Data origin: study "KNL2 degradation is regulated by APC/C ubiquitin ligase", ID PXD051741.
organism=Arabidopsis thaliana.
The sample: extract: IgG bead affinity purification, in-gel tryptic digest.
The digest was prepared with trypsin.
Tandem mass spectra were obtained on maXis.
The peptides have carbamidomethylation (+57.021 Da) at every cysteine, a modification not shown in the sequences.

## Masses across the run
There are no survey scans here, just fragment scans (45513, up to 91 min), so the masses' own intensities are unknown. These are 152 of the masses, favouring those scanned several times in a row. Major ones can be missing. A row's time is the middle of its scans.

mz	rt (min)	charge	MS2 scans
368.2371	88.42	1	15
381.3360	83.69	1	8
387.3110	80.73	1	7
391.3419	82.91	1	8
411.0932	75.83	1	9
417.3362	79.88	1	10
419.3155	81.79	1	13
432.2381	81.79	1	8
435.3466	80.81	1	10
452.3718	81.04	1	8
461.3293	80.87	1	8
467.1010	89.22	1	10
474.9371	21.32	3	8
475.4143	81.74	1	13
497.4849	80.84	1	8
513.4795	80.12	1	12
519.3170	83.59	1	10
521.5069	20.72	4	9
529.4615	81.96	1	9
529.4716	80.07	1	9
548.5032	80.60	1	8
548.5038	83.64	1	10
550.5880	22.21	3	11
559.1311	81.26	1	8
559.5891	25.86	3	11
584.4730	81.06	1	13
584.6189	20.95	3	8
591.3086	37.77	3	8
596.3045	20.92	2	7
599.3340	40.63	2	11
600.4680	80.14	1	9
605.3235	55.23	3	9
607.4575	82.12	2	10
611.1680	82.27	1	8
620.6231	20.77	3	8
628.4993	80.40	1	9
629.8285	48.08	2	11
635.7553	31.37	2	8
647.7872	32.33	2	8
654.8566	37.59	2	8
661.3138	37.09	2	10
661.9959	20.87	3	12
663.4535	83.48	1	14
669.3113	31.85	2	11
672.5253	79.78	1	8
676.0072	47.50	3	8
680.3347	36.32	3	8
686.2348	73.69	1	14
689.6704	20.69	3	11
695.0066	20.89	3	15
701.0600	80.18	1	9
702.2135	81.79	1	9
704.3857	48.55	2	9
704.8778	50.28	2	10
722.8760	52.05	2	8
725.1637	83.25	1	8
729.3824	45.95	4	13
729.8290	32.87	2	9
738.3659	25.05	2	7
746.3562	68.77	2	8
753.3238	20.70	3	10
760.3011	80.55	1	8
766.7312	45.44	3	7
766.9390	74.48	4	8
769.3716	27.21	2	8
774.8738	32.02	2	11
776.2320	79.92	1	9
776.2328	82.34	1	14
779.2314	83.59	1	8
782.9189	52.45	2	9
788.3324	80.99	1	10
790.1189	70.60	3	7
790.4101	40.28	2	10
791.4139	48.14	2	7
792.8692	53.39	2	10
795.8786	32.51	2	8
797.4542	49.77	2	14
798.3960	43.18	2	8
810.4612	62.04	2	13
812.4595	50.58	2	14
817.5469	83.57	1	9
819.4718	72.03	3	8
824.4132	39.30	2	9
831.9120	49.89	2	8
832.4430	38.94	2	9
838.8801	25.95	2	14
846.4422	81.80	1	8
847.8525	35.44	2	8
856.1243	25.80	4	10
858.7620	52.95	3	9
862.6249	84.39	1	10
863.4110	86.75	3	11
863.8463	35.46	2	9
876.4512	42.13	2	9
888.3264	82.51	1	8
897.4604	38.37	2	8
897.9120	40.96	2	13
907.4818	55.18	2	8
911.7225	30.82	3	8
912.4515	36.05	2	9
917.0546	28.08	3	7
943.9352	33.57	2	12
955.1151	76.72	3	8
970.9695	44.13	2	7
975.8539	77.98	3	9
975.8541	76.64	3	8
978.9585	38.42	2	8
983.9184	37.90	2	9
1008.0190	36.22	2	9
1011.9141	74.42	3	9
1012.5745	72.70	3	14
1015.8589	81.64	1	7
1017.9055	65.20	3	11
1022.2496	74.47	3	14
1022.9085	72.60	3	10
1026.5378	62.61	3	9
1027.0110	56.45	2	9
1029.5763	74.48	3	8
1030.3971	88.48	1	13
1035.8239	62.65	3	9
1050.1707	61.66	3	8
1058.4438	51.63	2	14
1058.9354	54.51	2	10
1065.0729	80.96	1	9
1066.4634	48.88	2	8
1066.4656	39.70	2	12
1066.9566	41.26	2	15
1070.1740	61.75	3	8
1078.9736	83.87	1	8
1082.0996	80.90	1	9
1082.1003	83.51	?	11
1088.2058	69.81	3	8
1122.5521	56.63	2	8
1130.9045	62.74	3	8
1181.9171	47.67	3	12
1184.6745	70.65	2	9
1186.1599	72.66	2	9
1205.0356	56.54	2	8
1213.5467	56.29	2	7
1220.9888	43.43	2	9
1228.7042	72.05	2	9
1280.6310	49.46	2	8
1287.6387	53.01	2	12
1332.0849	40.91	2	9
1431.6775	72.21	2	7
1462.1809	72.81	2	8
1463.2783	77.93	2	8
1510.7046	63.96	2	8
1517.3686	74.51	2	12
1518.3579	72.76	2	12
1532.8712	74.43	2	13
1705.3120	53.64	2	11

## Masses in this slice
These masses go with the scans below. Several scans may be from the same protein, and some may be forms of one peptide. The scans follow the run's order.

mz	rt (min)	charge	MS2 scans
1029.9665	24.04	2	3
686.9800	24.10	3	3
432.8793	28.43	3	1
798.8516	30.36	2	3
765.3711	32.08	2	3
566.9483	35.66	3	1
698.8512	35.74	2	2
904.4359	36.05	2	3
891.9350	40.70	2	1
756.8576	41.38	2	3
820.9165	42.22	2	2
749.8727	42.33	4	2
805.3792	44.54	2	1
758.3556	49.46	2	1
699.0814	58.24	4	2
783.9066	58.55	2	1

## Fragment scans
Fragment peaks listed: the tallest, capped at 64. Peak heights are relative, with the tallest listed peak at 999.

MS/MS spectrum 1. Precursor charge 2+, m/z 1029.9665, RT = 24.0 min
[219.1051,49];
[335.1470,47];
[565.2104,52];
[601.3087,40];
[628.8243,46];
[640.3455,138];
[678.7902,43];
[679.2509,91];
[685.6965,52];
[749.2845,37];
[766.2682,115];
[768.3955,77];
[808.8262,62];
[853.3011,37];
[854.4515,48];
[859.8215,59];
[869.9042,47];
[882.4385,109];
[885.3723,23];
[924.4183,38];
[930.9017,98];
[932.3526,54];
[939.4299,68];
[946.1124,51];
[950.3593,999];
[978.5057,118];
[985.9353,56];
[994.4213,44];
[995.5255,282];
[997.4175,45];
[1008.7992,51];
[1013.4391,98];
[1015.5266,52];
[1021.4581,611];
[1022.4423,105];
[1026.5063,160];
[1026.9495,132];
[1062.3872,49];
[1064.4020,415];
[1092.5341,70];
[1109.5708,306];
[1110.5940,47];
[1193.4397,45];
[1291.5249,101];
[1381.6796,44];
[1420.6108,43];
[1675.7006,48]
Assigned peaks:
y2	335.1470
y4	565.2104
b6	640.3455
y5	679.2509
y6	766.2682
b7	768.3955
y7	853.3011
b8	882.4385
y16++	930.9017
y8-H2O	932.3526
y8	950.3593
b9-NH3	978.5057
b9	995.5255
precursor-NH3++	1021.4581
y9	1064.4020
b10-NH3	1092.5341
b10	1109.5708
y11	1291.5249
y14	1675.7006
Likeliest peptide: VVGQQQQNINPSSNDDCR (99%)
From: Protein SUPPRESSOR OF GENE SILENCING 3 (SGS3, Q9LDX1)

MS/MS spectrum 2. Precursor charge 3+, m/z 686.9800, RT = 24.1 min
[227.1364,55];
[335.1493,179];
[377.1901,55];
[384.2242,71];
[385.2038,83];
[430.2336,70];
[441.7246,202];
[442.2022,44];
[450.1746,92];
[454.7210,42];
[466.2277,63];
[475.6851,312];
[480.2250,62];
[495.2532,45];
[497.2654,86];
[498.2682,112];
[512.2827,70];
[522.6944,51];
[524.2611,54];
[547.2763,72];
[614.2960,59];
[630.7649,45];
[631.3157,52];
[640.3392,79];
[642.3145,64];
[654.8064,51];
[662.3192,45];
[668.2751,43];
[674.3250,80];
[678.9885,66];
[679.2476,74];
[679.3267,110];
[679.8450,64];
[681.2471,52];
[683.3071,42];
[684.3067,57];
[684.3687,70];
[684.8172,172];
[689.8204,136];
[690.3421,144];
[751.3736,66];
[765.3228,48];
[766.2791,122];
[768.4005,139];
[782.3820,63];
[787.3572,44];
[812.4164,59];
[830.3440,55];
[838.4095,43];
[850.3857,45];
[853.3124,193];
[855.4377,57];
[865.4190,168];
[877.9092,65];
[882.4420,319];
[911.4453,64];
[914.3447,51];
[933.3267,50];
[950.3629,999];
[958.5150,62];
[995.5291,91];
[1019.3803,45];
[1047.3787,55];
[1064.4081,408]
The same neutral mass as scan 1, in a different charge state and at about the same time. The peaks in common include that scan's b8, b9, y2, y5, y6, y7, y8 and y9.
Assigned peaks:
y2	335.1493
b4	384.2242
int(GQQQ)	442.2022
y3	450.1746
y8++	475.6851
b5-NH3	495.2532
b5	512.2827
b6	640.3392
y5	679.2476
b7-NH3	751.3736
y13-H2O++	765.3228
y6	766.2791
b7	768.4005
y7	853.3124
b8-NH3	865.4190
b8	882.4420
y8	950.3629
b9	995.5291
y9-NH3	1047.3787
y9	1064.4081
Likeliest peptide: VVGQQQQNINPSSNDDCR (99%)
From: Protein SUPPRESSOR OF GENE SILENCING 3 (SGS3, Q9LDX1)

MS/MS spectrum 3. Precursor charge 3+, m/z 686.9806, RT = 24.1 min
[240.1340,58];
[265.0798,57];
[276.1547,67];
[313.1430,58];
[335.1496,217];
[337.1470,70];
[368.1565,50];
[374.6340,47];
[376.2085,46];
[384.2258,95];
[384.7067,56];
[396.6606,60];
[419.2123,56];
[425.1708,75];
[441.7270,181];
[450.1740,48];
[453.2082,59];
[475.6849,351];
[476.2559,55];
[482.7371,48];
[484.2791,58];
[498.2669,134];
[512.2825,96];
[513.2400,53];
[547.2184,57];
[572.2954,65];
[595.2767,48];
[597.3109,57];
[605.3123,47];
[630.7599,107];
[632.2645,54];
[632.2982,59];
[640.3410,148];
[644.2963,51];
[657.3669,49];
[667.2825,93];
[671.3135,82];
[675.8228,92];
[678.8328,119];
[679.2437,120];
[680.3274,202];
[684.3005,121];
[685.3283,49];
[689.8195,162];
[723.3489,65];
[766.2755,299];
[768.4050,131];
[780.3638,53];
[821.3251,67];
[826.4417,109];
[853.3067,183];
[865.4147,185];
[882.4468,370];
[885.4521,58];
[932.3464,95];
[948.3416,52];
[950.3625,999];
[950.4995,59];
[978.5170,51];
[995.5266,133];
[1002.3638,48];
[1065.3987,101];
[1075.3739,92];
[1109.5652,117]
Same neutral mass as scan 1, in a different charge state and at about the same time. Recurring here: scan 1's b8, b9, b10, y2, y5, y6, y7 and y8.
Assigned peaks:
y2	335.1496
y6-H2O++	374.6340
b4	384.2258
y3	450.1740
y8++	475.6849
b5	512.2825
int(QQQQ)	513.2400
b6	640.3410
y5	679.2437
y6	766.2755
b7	768.4050
y7	853.3067
b8-NH3	865.4147
b8	882.4468
y8-H2O	932.3464
y8	950.3625
b9-NH3	978.5170
b9	995.5266
b10	1109.5652
Likeliest peptide: VVGQQQQNINPSSNDDCR (99%)
From: Protein SUPPRESSOR OF GENE SILENCING 3 (SGS3, Q9LDX1)

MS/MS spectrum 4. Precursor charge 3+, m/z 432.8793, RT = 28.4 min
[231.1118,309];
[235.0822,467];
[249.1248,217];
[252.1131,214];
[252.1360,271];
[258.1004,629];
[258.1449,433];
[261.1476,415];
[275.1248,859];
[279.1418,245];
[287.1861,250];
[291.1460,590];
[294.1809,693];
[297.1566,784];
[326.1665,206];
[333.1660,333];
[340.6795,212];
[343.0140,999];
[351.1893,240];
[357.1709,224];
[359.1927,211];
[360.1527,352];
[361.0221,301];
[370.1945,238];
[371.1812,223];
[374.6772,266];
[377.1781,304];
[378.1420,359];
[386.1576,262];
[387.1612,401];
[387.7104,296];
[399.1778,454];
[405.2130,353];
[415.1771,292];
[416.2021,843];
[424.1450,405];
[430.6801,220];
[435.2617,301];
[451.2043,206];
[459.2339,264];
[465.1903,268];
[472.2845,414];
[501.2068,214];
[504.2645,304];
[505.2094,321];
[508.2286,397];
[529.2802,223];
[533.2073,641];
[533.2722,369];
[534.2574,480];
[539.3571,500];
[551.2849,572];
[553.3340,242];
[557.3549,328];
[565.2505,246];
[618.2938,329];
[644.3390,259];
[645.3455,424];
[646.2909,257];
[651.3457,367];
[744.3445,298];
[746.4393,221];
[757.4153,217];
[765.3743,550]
Assigned peaks:
b4-H2O++	258.1004
y2-H2O	258.1449
b2	275.1248
y5++	326.1665
b3-H2O	386.1576
y4	504.2645
a4	505.2094
b4	533.2073
a5	618.2938
b5	646.2909
Likeliest peptide: HHEEIFDLEK (90%)
From: Protein SUPPRESSOR OF GENE SILENCING 3 (SGS3, Q9LDX1)

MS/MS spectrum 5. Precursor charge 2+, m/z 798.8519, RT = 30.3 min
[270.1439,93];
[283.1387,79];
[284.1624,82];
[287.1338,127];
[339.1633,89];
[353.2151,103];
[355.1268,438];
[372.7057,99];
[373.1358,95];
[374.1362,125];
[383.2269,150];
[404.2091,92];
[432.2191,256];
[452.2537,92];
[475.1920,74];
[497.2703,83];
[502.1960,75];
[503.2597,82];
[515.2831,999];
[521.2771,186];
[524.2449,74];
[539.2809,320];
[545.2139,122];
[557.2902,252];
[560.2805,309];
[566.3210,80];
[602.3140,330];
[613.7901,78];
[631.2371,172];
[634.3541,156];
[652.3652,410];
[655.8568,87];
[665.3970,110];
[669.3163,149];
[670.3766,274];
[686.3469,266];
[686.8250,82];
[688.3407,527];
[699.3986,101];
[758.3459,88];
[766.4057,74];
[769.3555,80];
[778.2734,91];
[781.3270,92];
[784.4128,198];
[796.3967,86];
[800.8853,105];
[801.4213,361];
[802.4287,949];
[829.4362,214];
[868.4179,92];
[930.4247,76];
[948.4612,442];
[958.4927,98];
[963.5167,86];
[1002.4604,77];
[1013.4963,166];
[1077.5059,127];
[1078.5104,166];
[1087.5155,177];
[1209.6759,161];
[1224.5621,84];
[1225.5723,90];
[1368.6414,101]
Assigned peaks:
y2-NH3	287.1338
b3-H2O	355.1268
b3	373.1358
y3	432.2191
b4-H2O	502.1960
y4	560.2805
b5-H2O	631.2371
y5	688.3407
b6-H2O	778.2734
y6	801.4213
y7	948.4612
y8-CH4SO	1013.4963
y8	1077.5059
y8 iso1	1078.5104
y9	1224.5621
y9 iso1	1225.5723
Likeliest peptide: EENFEM(ox)LQQQER (99%)
From: Protein SUPPRESSOR OF GENE SILENCING 3 (SGS3, Q9LDX1)

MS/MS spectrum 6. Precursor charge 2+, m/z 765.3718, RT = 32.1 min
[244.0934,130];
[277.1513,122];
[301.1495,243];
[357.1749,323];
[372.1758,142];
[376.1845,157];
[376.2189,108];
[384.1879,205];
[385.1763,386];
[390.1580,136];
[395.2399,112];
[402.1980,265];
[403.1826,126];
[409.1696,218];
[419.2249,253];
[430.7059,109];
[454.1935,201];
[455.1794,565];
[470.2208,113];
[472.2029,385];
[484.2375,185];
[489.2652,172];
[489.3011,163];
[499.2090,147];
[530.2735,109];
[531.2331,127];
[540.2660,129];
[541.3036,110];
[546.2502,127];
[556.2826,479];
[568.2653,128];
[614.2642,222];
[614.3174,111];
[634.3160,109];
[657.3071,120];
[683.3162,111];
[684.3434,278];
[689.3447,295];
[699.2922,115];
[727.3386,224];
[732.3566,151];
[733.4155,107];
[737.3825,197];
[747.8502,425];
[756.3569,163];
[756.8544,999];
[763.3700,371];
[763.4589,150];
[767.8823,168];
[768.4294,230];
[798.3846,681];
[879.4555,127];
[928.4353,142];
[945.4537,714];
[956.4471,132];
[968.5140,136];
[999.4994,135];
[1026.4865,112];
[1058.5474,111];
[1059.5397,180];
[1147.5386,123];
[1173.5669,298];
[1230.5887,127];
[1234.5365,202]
Assigned peaks:
b2	244.0934
b3	357.1749
int(DIF)	376.1845
y4-NH3	402.1980
y4	419.2249
b4-H2O	454.1935
b4-NH3	455.1794
b4	472.2029
y5	556.2826
b5-NH3	568.2653
b12-H2O++	683.3162
y6	684.3434
b6	732.3566
precursor-H2O++	756.3569
precursor-NH3++	756.8544
y7	798.3846
y8-NH3	928.4353
y8	945.4537
b8-H2O	956.4471
y9	1058.5474
y10	1173.5669
Likeliest peptide: QDLDIFNQHSQGK (99%)
From: Protein SUPPRESSOR OF GENE SILENCING 3 (SGS3, Q9LDX1)

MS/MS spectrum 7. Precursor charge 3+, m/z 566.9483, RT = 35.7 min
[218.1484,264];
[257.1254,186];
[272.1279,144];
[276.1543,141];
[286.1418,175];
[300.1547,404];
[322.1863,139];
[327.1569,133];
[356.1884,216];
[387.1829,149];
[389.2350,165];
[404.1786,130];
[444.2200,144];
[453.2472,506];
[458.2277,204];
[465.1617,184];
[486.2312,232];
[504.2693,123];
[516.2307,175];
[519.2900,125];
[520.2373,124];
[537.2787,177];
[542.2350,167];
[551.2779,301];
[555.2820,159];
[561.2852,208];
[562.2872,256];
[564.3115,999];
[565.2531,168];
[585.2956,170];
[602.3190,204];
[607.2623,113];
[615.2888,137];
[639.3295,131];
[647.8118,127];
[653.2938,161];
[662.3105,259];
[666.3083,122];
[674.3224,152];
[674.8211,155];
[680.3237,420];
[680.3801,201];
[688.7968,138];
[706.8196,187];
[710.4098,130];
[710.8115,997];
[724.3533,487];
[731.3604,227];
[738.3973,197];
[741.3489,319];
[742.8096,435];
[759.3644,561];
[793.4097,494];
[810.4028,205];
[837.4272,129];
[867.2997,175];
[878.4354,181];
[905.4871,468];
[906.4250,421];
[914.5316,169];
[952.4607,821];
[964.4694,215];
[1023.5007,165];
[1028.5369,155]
Assigned peaks:
y2	276.1543
y3-NH3	387.1829
b4	486.2312
y4	551.2779
b5	585.2956
y5-H2O	662.3105
y5	680.3237
b7-H2O	741.3489
b7	759.3644
y6	793.4097
a8	878.4354
b8	906.4250
Likeliest peptide: RAEEVSSFIEFQEK (99%)
From: Protein SUPPRESSOR OF GENE SILENCING 3 (SGS3, Q9LDX1)

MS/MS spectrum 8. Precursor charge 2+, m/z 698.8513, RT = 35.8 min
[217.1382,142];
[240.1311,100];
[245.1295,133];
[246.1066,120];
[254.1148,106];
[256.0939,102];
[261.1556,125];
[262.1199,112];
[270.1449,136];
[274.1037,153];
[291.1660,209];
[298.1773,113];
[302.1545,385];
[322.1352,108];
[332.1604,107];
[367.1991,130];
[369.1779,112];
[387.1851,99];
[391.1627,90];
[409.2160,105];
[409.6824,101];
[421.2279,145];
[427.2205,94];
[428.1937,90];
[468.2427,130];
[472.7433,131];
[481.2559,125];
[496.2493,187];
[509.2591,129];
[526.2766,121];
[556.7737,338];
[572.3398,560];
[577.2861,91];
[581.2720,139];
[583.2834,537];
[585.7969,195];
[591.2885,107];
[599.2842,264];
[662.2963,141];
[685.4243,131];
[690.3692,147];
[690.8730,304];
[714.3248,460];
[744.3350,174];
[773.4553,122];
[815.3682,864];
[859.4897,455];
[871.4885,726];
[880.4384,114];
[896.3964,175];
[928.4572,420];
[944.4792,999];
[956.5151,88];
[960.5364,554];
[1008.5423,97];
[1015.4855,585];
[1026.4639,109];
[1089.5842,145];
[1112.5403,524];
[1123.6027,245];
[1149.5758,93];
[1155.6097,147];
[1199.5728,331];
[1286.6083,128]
Assigned peaks:
a3	246.1066
b3-H2O	256.0939
y2	261.1556
b3	274.1037
y5	572.3398
y6	685.4243
y8	859.4897
y9	960.5364
y10	1123.6027
Likeliest peptide: DGTYTSSLPTINK (99%)
From: Acyl-coenzyme A oxidase 2, peroxisomal (ACX2, O65201)

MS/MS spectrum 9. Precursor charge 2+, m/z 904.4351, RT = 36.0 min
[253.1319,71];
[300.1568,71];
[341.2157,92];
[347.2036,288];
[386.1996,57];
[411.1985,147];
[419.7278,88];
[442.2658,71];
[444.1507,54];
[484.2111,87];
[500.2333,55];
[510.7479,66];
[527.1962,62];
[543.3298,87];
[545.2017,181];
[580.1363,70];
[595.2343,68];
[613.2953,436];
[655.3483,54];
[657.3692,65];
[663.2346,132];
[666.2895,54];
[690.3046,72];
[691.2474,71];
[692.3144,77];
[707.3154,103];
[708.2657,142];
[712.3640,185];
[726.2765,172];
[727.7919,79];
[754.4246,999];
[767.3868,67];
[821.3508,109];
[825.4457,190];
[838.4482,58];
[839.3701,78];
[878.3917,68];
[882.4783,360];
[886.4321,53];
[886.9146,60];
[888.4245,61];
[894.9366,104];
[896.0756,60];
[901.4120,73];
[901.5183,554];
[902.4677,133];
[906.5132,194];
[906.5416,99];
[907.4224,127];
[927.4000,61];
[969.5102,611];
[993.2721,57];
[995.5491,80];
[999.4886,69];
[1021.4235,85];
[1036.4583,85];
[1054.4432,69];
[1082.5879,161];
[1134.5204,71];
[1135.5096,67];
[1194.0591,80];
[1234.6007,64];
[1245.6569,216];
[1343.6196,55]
Assigned peaks:
y3	347.2036
b4-H2O	444.1507
y5	543.3298
b5-H2O	545.2017
y6	657.3692
b6-H2O	708.2657
b6	726.2765
y7	754.4246
b7-H2O	821.3508
b7	839.3701
y8	882.4783
y9	969.5102
b9	1054.4432
y10	1082.5879
y11	1245.6569
Likeliest peptide: ESMNTYLSQPNPVTAR (99%)
From: Acyl-coenzyme A oxidase 2, peroxisomal (ACX2, O65201)

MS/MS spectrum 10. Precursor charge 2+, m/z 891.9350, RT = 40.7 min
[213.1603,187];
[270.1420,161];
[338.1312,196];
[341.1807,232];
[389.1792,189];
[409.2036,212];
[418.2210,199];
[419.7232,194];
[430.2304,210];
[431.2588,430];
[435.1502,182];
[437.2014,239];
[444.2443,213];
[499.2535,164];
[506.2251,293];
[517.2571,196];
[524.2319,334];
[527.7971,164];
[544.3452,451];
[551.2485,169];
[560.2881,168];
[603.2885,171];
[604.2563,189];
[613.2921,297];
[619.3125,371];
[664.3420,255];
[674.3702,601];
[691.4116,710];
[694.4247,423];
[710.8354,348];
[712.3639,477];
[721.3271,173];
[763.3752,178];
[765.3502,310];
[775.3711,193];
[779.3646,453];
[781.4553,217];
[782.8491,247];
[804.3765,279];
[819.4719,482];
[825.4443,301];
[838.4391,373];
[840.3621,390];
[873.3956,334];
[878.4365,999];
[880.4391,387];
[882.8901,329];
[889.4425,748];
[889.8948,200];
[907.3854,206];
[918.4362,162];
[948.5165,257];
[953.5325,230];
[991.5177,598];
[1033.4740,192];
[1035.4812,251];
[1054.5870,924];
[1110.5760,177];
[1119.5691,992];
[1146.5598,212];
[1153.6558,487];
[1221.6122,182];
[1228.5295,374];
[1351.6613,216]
Assigned peaks:
b3	338.1312
a4	409.2036
b4	437.2014
b5-H2O	506.2251
b5	524.2319
b6-H2O	619.3125
y7	918.4362
y8	1033.4740
y9	1146.5598
Likeliest peptide: (pyro)-QPEVSILDYQSQQHK (90%)
From: Acyl-coenzyme A oxidase 2, peroxisomal (ACX2, O65201)

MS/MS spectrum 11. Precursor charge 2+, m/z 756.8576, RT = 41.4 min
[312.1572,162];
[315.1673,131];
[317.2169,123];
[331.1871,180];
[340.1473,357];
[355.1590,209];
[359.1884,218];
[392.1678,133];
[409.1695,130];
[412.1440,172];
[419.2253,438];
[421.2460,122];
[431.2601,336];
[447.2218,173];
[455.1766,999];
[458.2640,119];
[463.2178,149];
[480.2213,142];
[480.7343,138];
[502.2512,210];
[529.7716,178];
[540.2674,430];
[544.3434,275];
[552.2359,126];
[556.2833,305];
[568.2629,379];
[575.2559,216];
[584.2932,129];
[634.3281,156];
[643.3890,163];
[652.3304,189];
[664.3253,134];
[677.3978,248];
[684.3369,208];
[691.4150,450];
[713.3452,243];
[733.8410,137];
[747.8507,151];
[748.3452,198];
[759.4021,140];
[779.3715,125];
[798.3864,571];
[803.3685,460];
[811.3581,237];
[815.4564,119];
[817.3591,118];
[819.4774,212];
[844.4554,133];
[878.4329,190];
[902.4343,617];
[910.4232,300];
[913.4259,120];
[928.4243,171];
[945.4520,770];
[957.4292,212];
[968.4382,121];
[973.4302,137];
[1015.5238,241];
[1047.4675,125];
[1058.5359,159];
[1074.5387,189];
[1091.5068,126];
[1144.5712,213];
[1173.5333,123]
Compared with scan 6, this peptide measures about 17.03 Da lighter. The peaks in common include that scan's y4, y5, y6, y7, y8 and y9. Moved by the same mass: that scan's b3 to 340.1473, b4 to 455.1766.
Assigned peaks:
a3	312.1572
y3-NH3	315.1673
b3	340.1473
y4	419.2253
b4	455.1766
y9++	529.7716
a5	540.2674
y5	556.2833
b5	568.2629
y6	684.3369
precursor-H2O++	747.8507
precursor-NH3++	748.3452
y7	798.3864
b7-H2O	811.3581
y8-NH3	928.4243
y8	945.4520
b8	957.4292
y9	1058.5359
Likeliest peptide: (pyro)-QDLDIFNQHSQGK (99%)
From: Protein SUPPRESSOR OF GENE SILENCING 3 (SGS3, Q9LDX1)

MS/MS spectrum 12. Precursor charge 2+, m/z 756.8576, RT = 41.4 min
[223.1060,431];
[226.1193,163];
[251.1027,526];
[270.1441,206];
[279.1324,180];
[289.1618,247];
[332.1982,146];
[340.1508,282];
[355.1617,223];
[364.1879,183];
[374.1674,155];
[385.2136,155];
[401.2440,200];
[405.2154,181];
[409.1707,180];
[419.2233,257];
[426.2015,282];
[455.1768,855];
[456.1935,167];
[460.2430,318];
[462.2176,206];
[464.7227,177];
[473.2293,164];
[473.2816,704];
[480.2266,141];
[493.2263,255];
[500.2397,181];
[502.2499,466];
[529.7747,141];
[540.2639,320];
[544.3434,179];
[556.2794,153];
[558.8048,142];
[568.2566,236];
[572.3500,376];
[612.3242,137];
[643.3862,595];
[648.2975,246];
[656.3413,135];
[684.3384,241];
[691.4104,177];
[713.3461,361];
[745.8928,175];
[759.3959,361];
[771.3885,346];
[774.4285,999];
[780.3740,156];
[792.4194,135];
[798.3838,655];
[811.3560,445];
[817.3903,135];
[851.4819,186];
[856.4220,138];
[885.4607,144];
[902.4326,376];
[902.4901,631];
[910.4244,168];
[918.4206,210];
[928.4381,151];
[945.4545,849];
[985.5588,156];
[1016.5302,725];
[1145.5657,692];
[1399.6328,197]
Same precursor as scan 11 and at about the same time. Recurring here: scan 11's b4, b5, y4, y5, y6, y7, y8 and y9++.
Assigned peaks:
y3	332.1982
b3	340.1508
y4	419.2233
b4	455.1768
y8-NH3++	464.7227
y8++	473.2293
y9++	529.7747
a5	540.2639
y5	556.2794
b5	568.2566
y6	684.3384
y7-H2O	780.3740
y7	798.3838
b7-H2O	811.3560
y8-NH3	928.4381
y8	945.4545
Likeliest peptide: (pyro)-QDLDIFNQHSQGK (99%)
From: Protein SUPPRESSOR OF GENE SILENCING 3 (SGS3, Q9LDX1)

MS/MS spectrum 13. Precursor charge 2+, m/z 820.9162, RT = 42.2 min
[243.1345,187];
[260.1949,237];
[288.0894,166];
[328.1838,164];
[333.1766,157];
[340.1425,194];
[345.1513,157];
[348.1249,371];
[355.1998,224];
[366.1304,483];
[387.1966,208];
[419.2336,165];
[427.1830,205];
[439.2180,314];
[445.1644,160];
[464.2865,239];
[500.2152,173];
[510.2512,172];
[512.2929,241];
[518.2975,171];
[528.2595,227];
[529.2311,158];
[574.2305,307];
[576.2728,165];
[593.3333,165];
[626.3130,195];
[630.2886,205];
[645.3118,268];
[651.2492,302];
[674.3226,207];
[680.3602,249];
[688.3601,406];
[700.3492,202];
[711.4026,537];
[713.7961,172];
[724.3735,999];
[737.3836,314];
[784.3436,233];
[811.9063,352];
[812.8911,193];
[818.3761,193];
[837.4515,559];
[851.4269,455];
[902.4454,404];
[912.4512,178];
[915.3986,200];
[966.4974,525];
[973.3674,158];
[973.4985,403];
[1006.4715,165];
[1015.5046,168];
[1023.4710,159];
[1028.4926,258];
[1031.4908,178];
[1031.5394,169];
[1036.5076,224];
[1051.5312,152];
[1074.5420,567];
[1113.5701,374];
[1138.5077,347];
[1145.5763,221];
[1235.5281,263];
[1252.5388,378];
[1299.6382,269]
Assigned peaks:
b2	243.1345
int(LVD)	328.1838
y7++	419.2336
b4-H2O	439.2180
b5-H2O	510.2512
y4	512.2929
b5	528.2595
b12-H2O++	674.3226
y6	724.3735
precursor-H2O++	811.9063
y7	837.4515
y8	966.4974
y9	1113.5701
y11	1299.6382
Likeliest peptide: ELVDAFELPDHVTR (99%)
From: Acyl-coenzyme A oxidase 2, peroxisomal (ACX2, O65201)

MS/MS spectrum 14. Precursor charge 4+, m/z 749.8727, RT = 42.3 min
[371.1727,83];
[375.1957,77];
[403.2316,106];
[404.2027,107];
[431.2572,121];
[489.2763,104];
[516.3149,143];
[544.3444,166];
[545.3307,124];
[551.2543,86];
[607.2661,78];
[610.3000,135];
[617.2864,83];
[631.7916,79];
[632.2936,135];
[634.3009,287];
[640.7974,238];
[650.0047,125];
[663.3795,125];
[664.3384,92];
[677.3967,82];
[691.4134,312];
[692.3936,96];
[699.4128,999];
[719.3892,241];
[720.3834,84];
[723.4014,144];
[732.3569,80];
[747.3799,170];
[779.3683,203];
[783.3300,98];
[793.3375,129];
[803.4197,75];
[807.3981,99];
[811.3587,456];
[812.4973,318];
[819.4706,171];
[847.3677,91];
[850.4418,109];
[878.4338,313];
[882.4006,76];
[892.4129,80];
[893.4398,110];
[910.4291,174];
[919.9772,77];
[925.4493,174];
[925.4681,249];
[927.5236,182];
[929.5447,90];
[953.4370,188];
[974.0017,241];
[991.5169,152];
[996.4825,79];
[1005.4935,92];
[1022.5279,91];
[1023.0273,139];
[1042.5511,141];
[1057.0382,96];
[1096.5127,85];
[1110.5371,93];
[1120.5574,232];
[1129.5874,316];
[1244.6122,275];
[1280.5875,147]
Assigned peaks:
b6	783.3300
b7	882.4006
y16++	925.4681
b8	953.4370
y17++	974.0017
y18++	1022.5279
y18++ iso1	1023.0273
Likeliest peptide: KYDNN(deam)FVAPPPVSRPPLEGGWNWQAR (30%); or KYDN(deam)NFVAPPPVSRPPLEGGWNWQAR (25%)
Too few site-determining ions to place the modification firmly.
From: Protein SUPPRESSOR OF GENE SILENCING 3 (SGS3, Q9LDX1), if the peptide is right

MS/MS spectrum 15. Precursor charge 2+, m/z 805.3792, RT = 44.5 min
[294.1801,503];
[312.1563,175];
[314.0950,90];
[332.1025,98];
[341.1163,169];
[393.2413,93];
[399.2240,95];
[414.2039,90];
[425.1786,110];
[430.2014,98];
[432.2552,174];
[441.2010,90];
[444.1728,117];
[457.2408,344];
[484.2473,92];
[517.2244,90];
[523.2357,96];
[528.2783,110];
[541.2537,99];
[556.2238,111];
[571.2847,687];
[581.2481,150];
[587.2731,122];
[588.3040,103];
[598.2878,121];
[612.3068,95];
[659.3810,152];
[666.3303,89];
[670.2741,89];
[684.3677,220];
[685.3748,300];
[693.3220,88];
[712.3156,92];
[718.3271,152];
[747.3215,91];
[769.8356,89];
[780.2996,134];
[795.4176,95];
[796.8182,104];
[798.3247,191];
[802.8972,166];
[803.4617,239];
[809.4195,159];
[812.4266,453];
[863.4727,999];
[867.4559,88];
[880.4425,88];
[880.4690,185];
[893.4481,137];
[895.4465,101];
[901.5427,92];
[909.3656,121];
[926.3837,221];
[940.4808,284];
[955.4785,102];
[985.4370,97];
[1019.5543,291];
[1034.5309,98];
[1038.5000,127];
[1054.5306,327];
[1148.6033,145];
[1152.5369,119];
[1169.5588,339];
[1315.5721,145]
Assigned peaks:
y2	294.1801
b3	312.1563
int(NYF)	425.1786
b4	441.2010
y3	457.2408
int(NQQL)	484.2473
b5	556.2238
y4	571.2847
b6	670.2741
y5	684.3677
y11++	693.3220
b7	798.3247
y6	812.4266
b8-NH3	909.3656
b8	926.3837
y7	940.4808
y8	1054.5306
y9-NH3	1152.5369
y9	1169.5588
Likeliest peptide: (pyro)-QISEDNQQLNYFK (99%)
From: Protein SUPPRESSOR OF GENE SILENCING 3 (SGS3, Q9LDX1)

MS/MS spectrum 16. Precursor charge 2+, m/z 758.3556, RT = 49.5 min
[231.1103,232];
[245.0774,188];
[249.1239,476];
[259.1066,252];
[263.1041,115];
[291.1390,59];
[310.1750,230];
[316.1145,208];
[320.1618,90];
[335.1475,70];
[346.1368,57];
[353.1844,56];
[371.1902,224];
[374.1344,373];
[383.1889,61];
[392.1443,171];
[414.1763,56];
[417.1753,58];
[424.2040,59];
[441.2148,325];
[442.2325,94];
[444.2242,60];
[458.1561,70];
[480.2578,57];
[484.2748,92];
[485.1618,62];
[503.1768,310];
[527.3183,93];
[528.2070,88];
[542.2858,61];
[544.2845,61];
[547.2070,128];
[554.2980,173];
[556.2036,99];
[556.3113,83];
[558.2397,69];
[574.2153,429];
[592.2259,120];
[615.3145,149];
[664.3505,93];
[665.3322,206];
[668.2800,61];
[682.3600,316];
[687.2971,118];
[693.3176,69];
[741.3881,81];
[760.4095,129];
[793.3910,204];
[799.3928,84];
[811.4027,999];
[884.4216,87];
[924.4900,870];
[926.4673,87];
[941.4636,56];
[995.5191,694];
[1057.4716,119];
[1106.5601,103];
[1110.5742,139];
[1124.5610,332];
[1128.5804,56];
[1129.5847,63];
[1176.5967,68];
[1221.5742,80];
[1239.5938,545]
Assigned peaks:
int(DE)	245.0774
a2	249.1239
b2-H2O	259.1066
int(FD)	263.1041
y2	310.1750
int(DEA)	316.1145
int(LEQ)	371.1902
b3-H2O	374.1344
b3	392.1443
y3	441.2148
int(LEQL)	484.2748
b4-H2O	503.1768
y4	554.2980
b5-H2O	574.2153
b5	592.2259
y5-NH3	665.3322
y5	682.3600
b6-H2O	687.2971
y6-H2O	793.3910
y6	811.4027
y7	924.4900
y8	995.5191
b9-H2O	1057.4716
y9-H2O	1106.5601
y9	1124.5610
y10-H2O	1221.5742
y10	1239.5938
Likeliest peptide: EFDEALEQLMYK (99%)
From: Protein SUPPRESSOR OF GENE SILENCING 3 (SGS3, Q9LDX1)

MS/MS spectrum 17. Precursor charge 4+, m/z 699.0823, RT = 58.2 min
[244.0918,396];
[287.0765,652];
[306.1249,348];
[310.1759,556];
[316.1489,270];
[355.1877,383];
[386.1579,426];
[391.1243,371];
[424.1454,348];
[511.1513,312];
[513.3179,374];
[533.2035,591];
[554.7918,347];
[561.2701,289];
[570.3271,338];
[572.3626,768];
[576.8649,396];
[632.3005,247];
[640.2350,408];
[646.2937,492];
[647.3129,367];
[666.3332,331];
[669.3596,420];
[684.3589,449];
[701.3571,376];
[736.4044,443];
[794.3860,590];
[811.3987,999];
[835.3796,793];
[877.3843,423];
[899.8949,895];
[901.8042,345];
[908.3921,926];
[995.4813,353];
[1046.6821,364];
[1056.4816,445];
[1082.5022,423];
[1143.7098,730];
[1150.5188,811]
Assigned peaks:
y2	310.1759
b3-H2O	386.1579
b4	533.2035
b5	646.2937
y6-NH3	794.3860
y6	811.3987
b13++	835.3796
b14++	899.8949
b7	908.3921
b17++	1056.4816
b9	1150.5188
Likeliest peptide: HHEEIFDLEKEFDEALEQLMYK (90%)
From: Protein SUPPRESSOR OF GENE SILENCING 3 (SGS3, Q9LDX1)

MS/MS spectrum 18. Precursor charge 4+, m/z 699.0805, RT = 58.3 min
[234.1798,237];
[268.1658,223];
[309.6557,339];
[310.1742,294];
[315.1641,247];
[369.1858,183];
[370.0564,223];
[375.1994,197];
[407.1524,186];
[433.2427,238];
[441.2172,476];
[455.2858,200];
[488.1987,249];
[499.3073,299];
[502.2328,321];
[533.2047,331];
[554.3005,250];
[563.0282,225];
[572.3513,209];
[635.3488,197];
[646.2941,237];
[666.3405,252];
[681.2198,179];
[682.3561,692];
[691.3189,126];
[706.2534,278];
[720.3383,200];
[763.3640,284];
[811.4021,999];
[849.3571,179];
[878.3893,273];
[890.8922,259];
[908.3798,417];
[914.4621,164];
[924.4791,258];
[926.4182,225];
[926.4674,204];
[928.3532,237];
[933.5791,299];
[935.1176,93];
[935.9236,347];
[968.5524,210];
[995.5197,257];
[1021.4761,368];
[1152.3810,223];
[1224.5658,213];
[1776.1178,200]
The same precursor as scan 17 and at about the same time. Recurring here: that scan's b4, b5, b7, y2 and y6.
Assigned peaks:
y2	310.1742
y3	441.2172
b8-H2O++	502.2328
b4	533.2047
y4	554.3005
b5	646.2941
y5	682.3561
y6	811.4021
b14-H2O++	890.8922
b7	908.3798
y7	924.4791
b15-H2O++	926.4182
y8	995.5197
b8	1021.4761
Likeliest peptide: HHEEIFDLEKEFDEALEQLMYK (99%)
From: Protein SUPPRESSOR OF GENE SILENCING 3 (SGS3, Q9LDX1)

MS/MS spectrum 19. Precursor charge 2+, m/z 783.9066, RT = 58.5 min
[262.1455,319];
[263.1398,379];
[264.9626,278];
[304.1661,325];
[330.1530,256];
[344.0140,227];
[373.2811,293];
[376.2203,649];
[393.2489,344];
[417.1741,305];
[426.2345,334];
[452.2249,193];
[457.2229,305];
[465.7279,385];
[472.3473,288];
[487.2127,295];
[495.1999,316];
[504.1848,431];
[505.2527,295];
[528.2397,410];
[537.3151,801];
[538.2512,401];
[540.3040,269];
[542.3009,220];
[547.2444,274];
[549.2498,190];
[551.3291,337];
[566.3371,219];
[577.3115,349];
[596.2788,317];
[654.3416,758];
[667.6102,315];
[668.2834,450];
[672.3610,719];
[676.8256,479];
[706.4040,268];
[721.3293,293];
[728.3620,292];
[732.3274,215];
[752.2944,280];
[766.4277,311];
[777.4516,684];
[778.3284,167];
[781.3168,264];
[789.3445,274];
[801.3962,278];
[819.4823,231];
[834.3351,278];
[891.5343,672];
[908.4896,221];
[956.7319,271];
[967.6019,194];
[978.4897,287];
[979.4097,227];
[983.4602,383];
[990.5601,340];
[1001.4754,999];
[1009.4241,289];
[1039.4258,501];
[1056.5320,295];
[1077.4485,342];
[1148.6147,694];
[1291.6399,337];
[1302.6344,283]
Assigned peaks: none made
Likeliest peptide: unknown

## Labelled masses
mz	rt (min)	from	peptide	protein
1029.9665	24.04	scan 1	VVGQQQQNINPSSNDDCR	SGS3
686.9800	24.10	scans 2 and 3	VVGQQQQNINPSSNDDCR	SGS3
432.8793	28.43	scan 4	HHEEIFDLEK	SGS3
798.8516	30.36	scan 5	EENFEM(ox)LQQQER	SGS3
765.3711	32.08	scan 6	QDLDIFNQHSQGK	SGS3
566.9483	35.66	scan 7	RAEEVSSFIEFQEK	SGS3
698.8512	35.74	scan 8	DGTYTSSLPTINK	ACX2
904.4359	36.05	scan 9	ESMNTYLSQPNPVTAR	ACX2
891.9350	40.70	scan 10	(pyro)-QPEVSILDYQSQQHK	ACX2
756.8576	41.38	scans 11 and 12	(pyro)-QDLDIFNQHSQGK	SGS3
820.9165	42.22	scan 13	ELVDAFELPDHVTR	ACX2
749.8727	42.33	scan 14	KYDNN(deam)FVAPPPVSRPPLEGGWNWQAR (only a guess)	SGS3, if the peptide is right
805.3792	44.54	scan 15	(pyro)-QISEDNQQLNYFK	SGS3
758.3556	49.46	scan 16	EFDEALEQLMYK	SGS3
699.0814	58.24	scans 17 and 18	HHEEIFDLEKEFDEALEQLMYK	SGS3
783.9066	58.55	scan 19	no label	-

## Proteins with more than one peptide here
- Scans 1, 2, 3, 4, 5, 6, 7, 11, 12, 15, 16, 17 and 18: 8 peptides of Protein SUPPRESSOR OF GENE SILENCING 3 (SGS3, Q9LDX1). These scans cover residues 408-420, 440-452, 523-534, 537-554, 556-569 and 596-617 of its 625 residues. Scan 14 may belong here too.
- Scans 8, 9, 10 and 13: 4 peptides of Acyl-coenzyme A oxidase 2, peroxisomal (ACX2, O65201). These scans cover residues 315-327, 373-387, 511-526 and 660-673 of its 692 residues.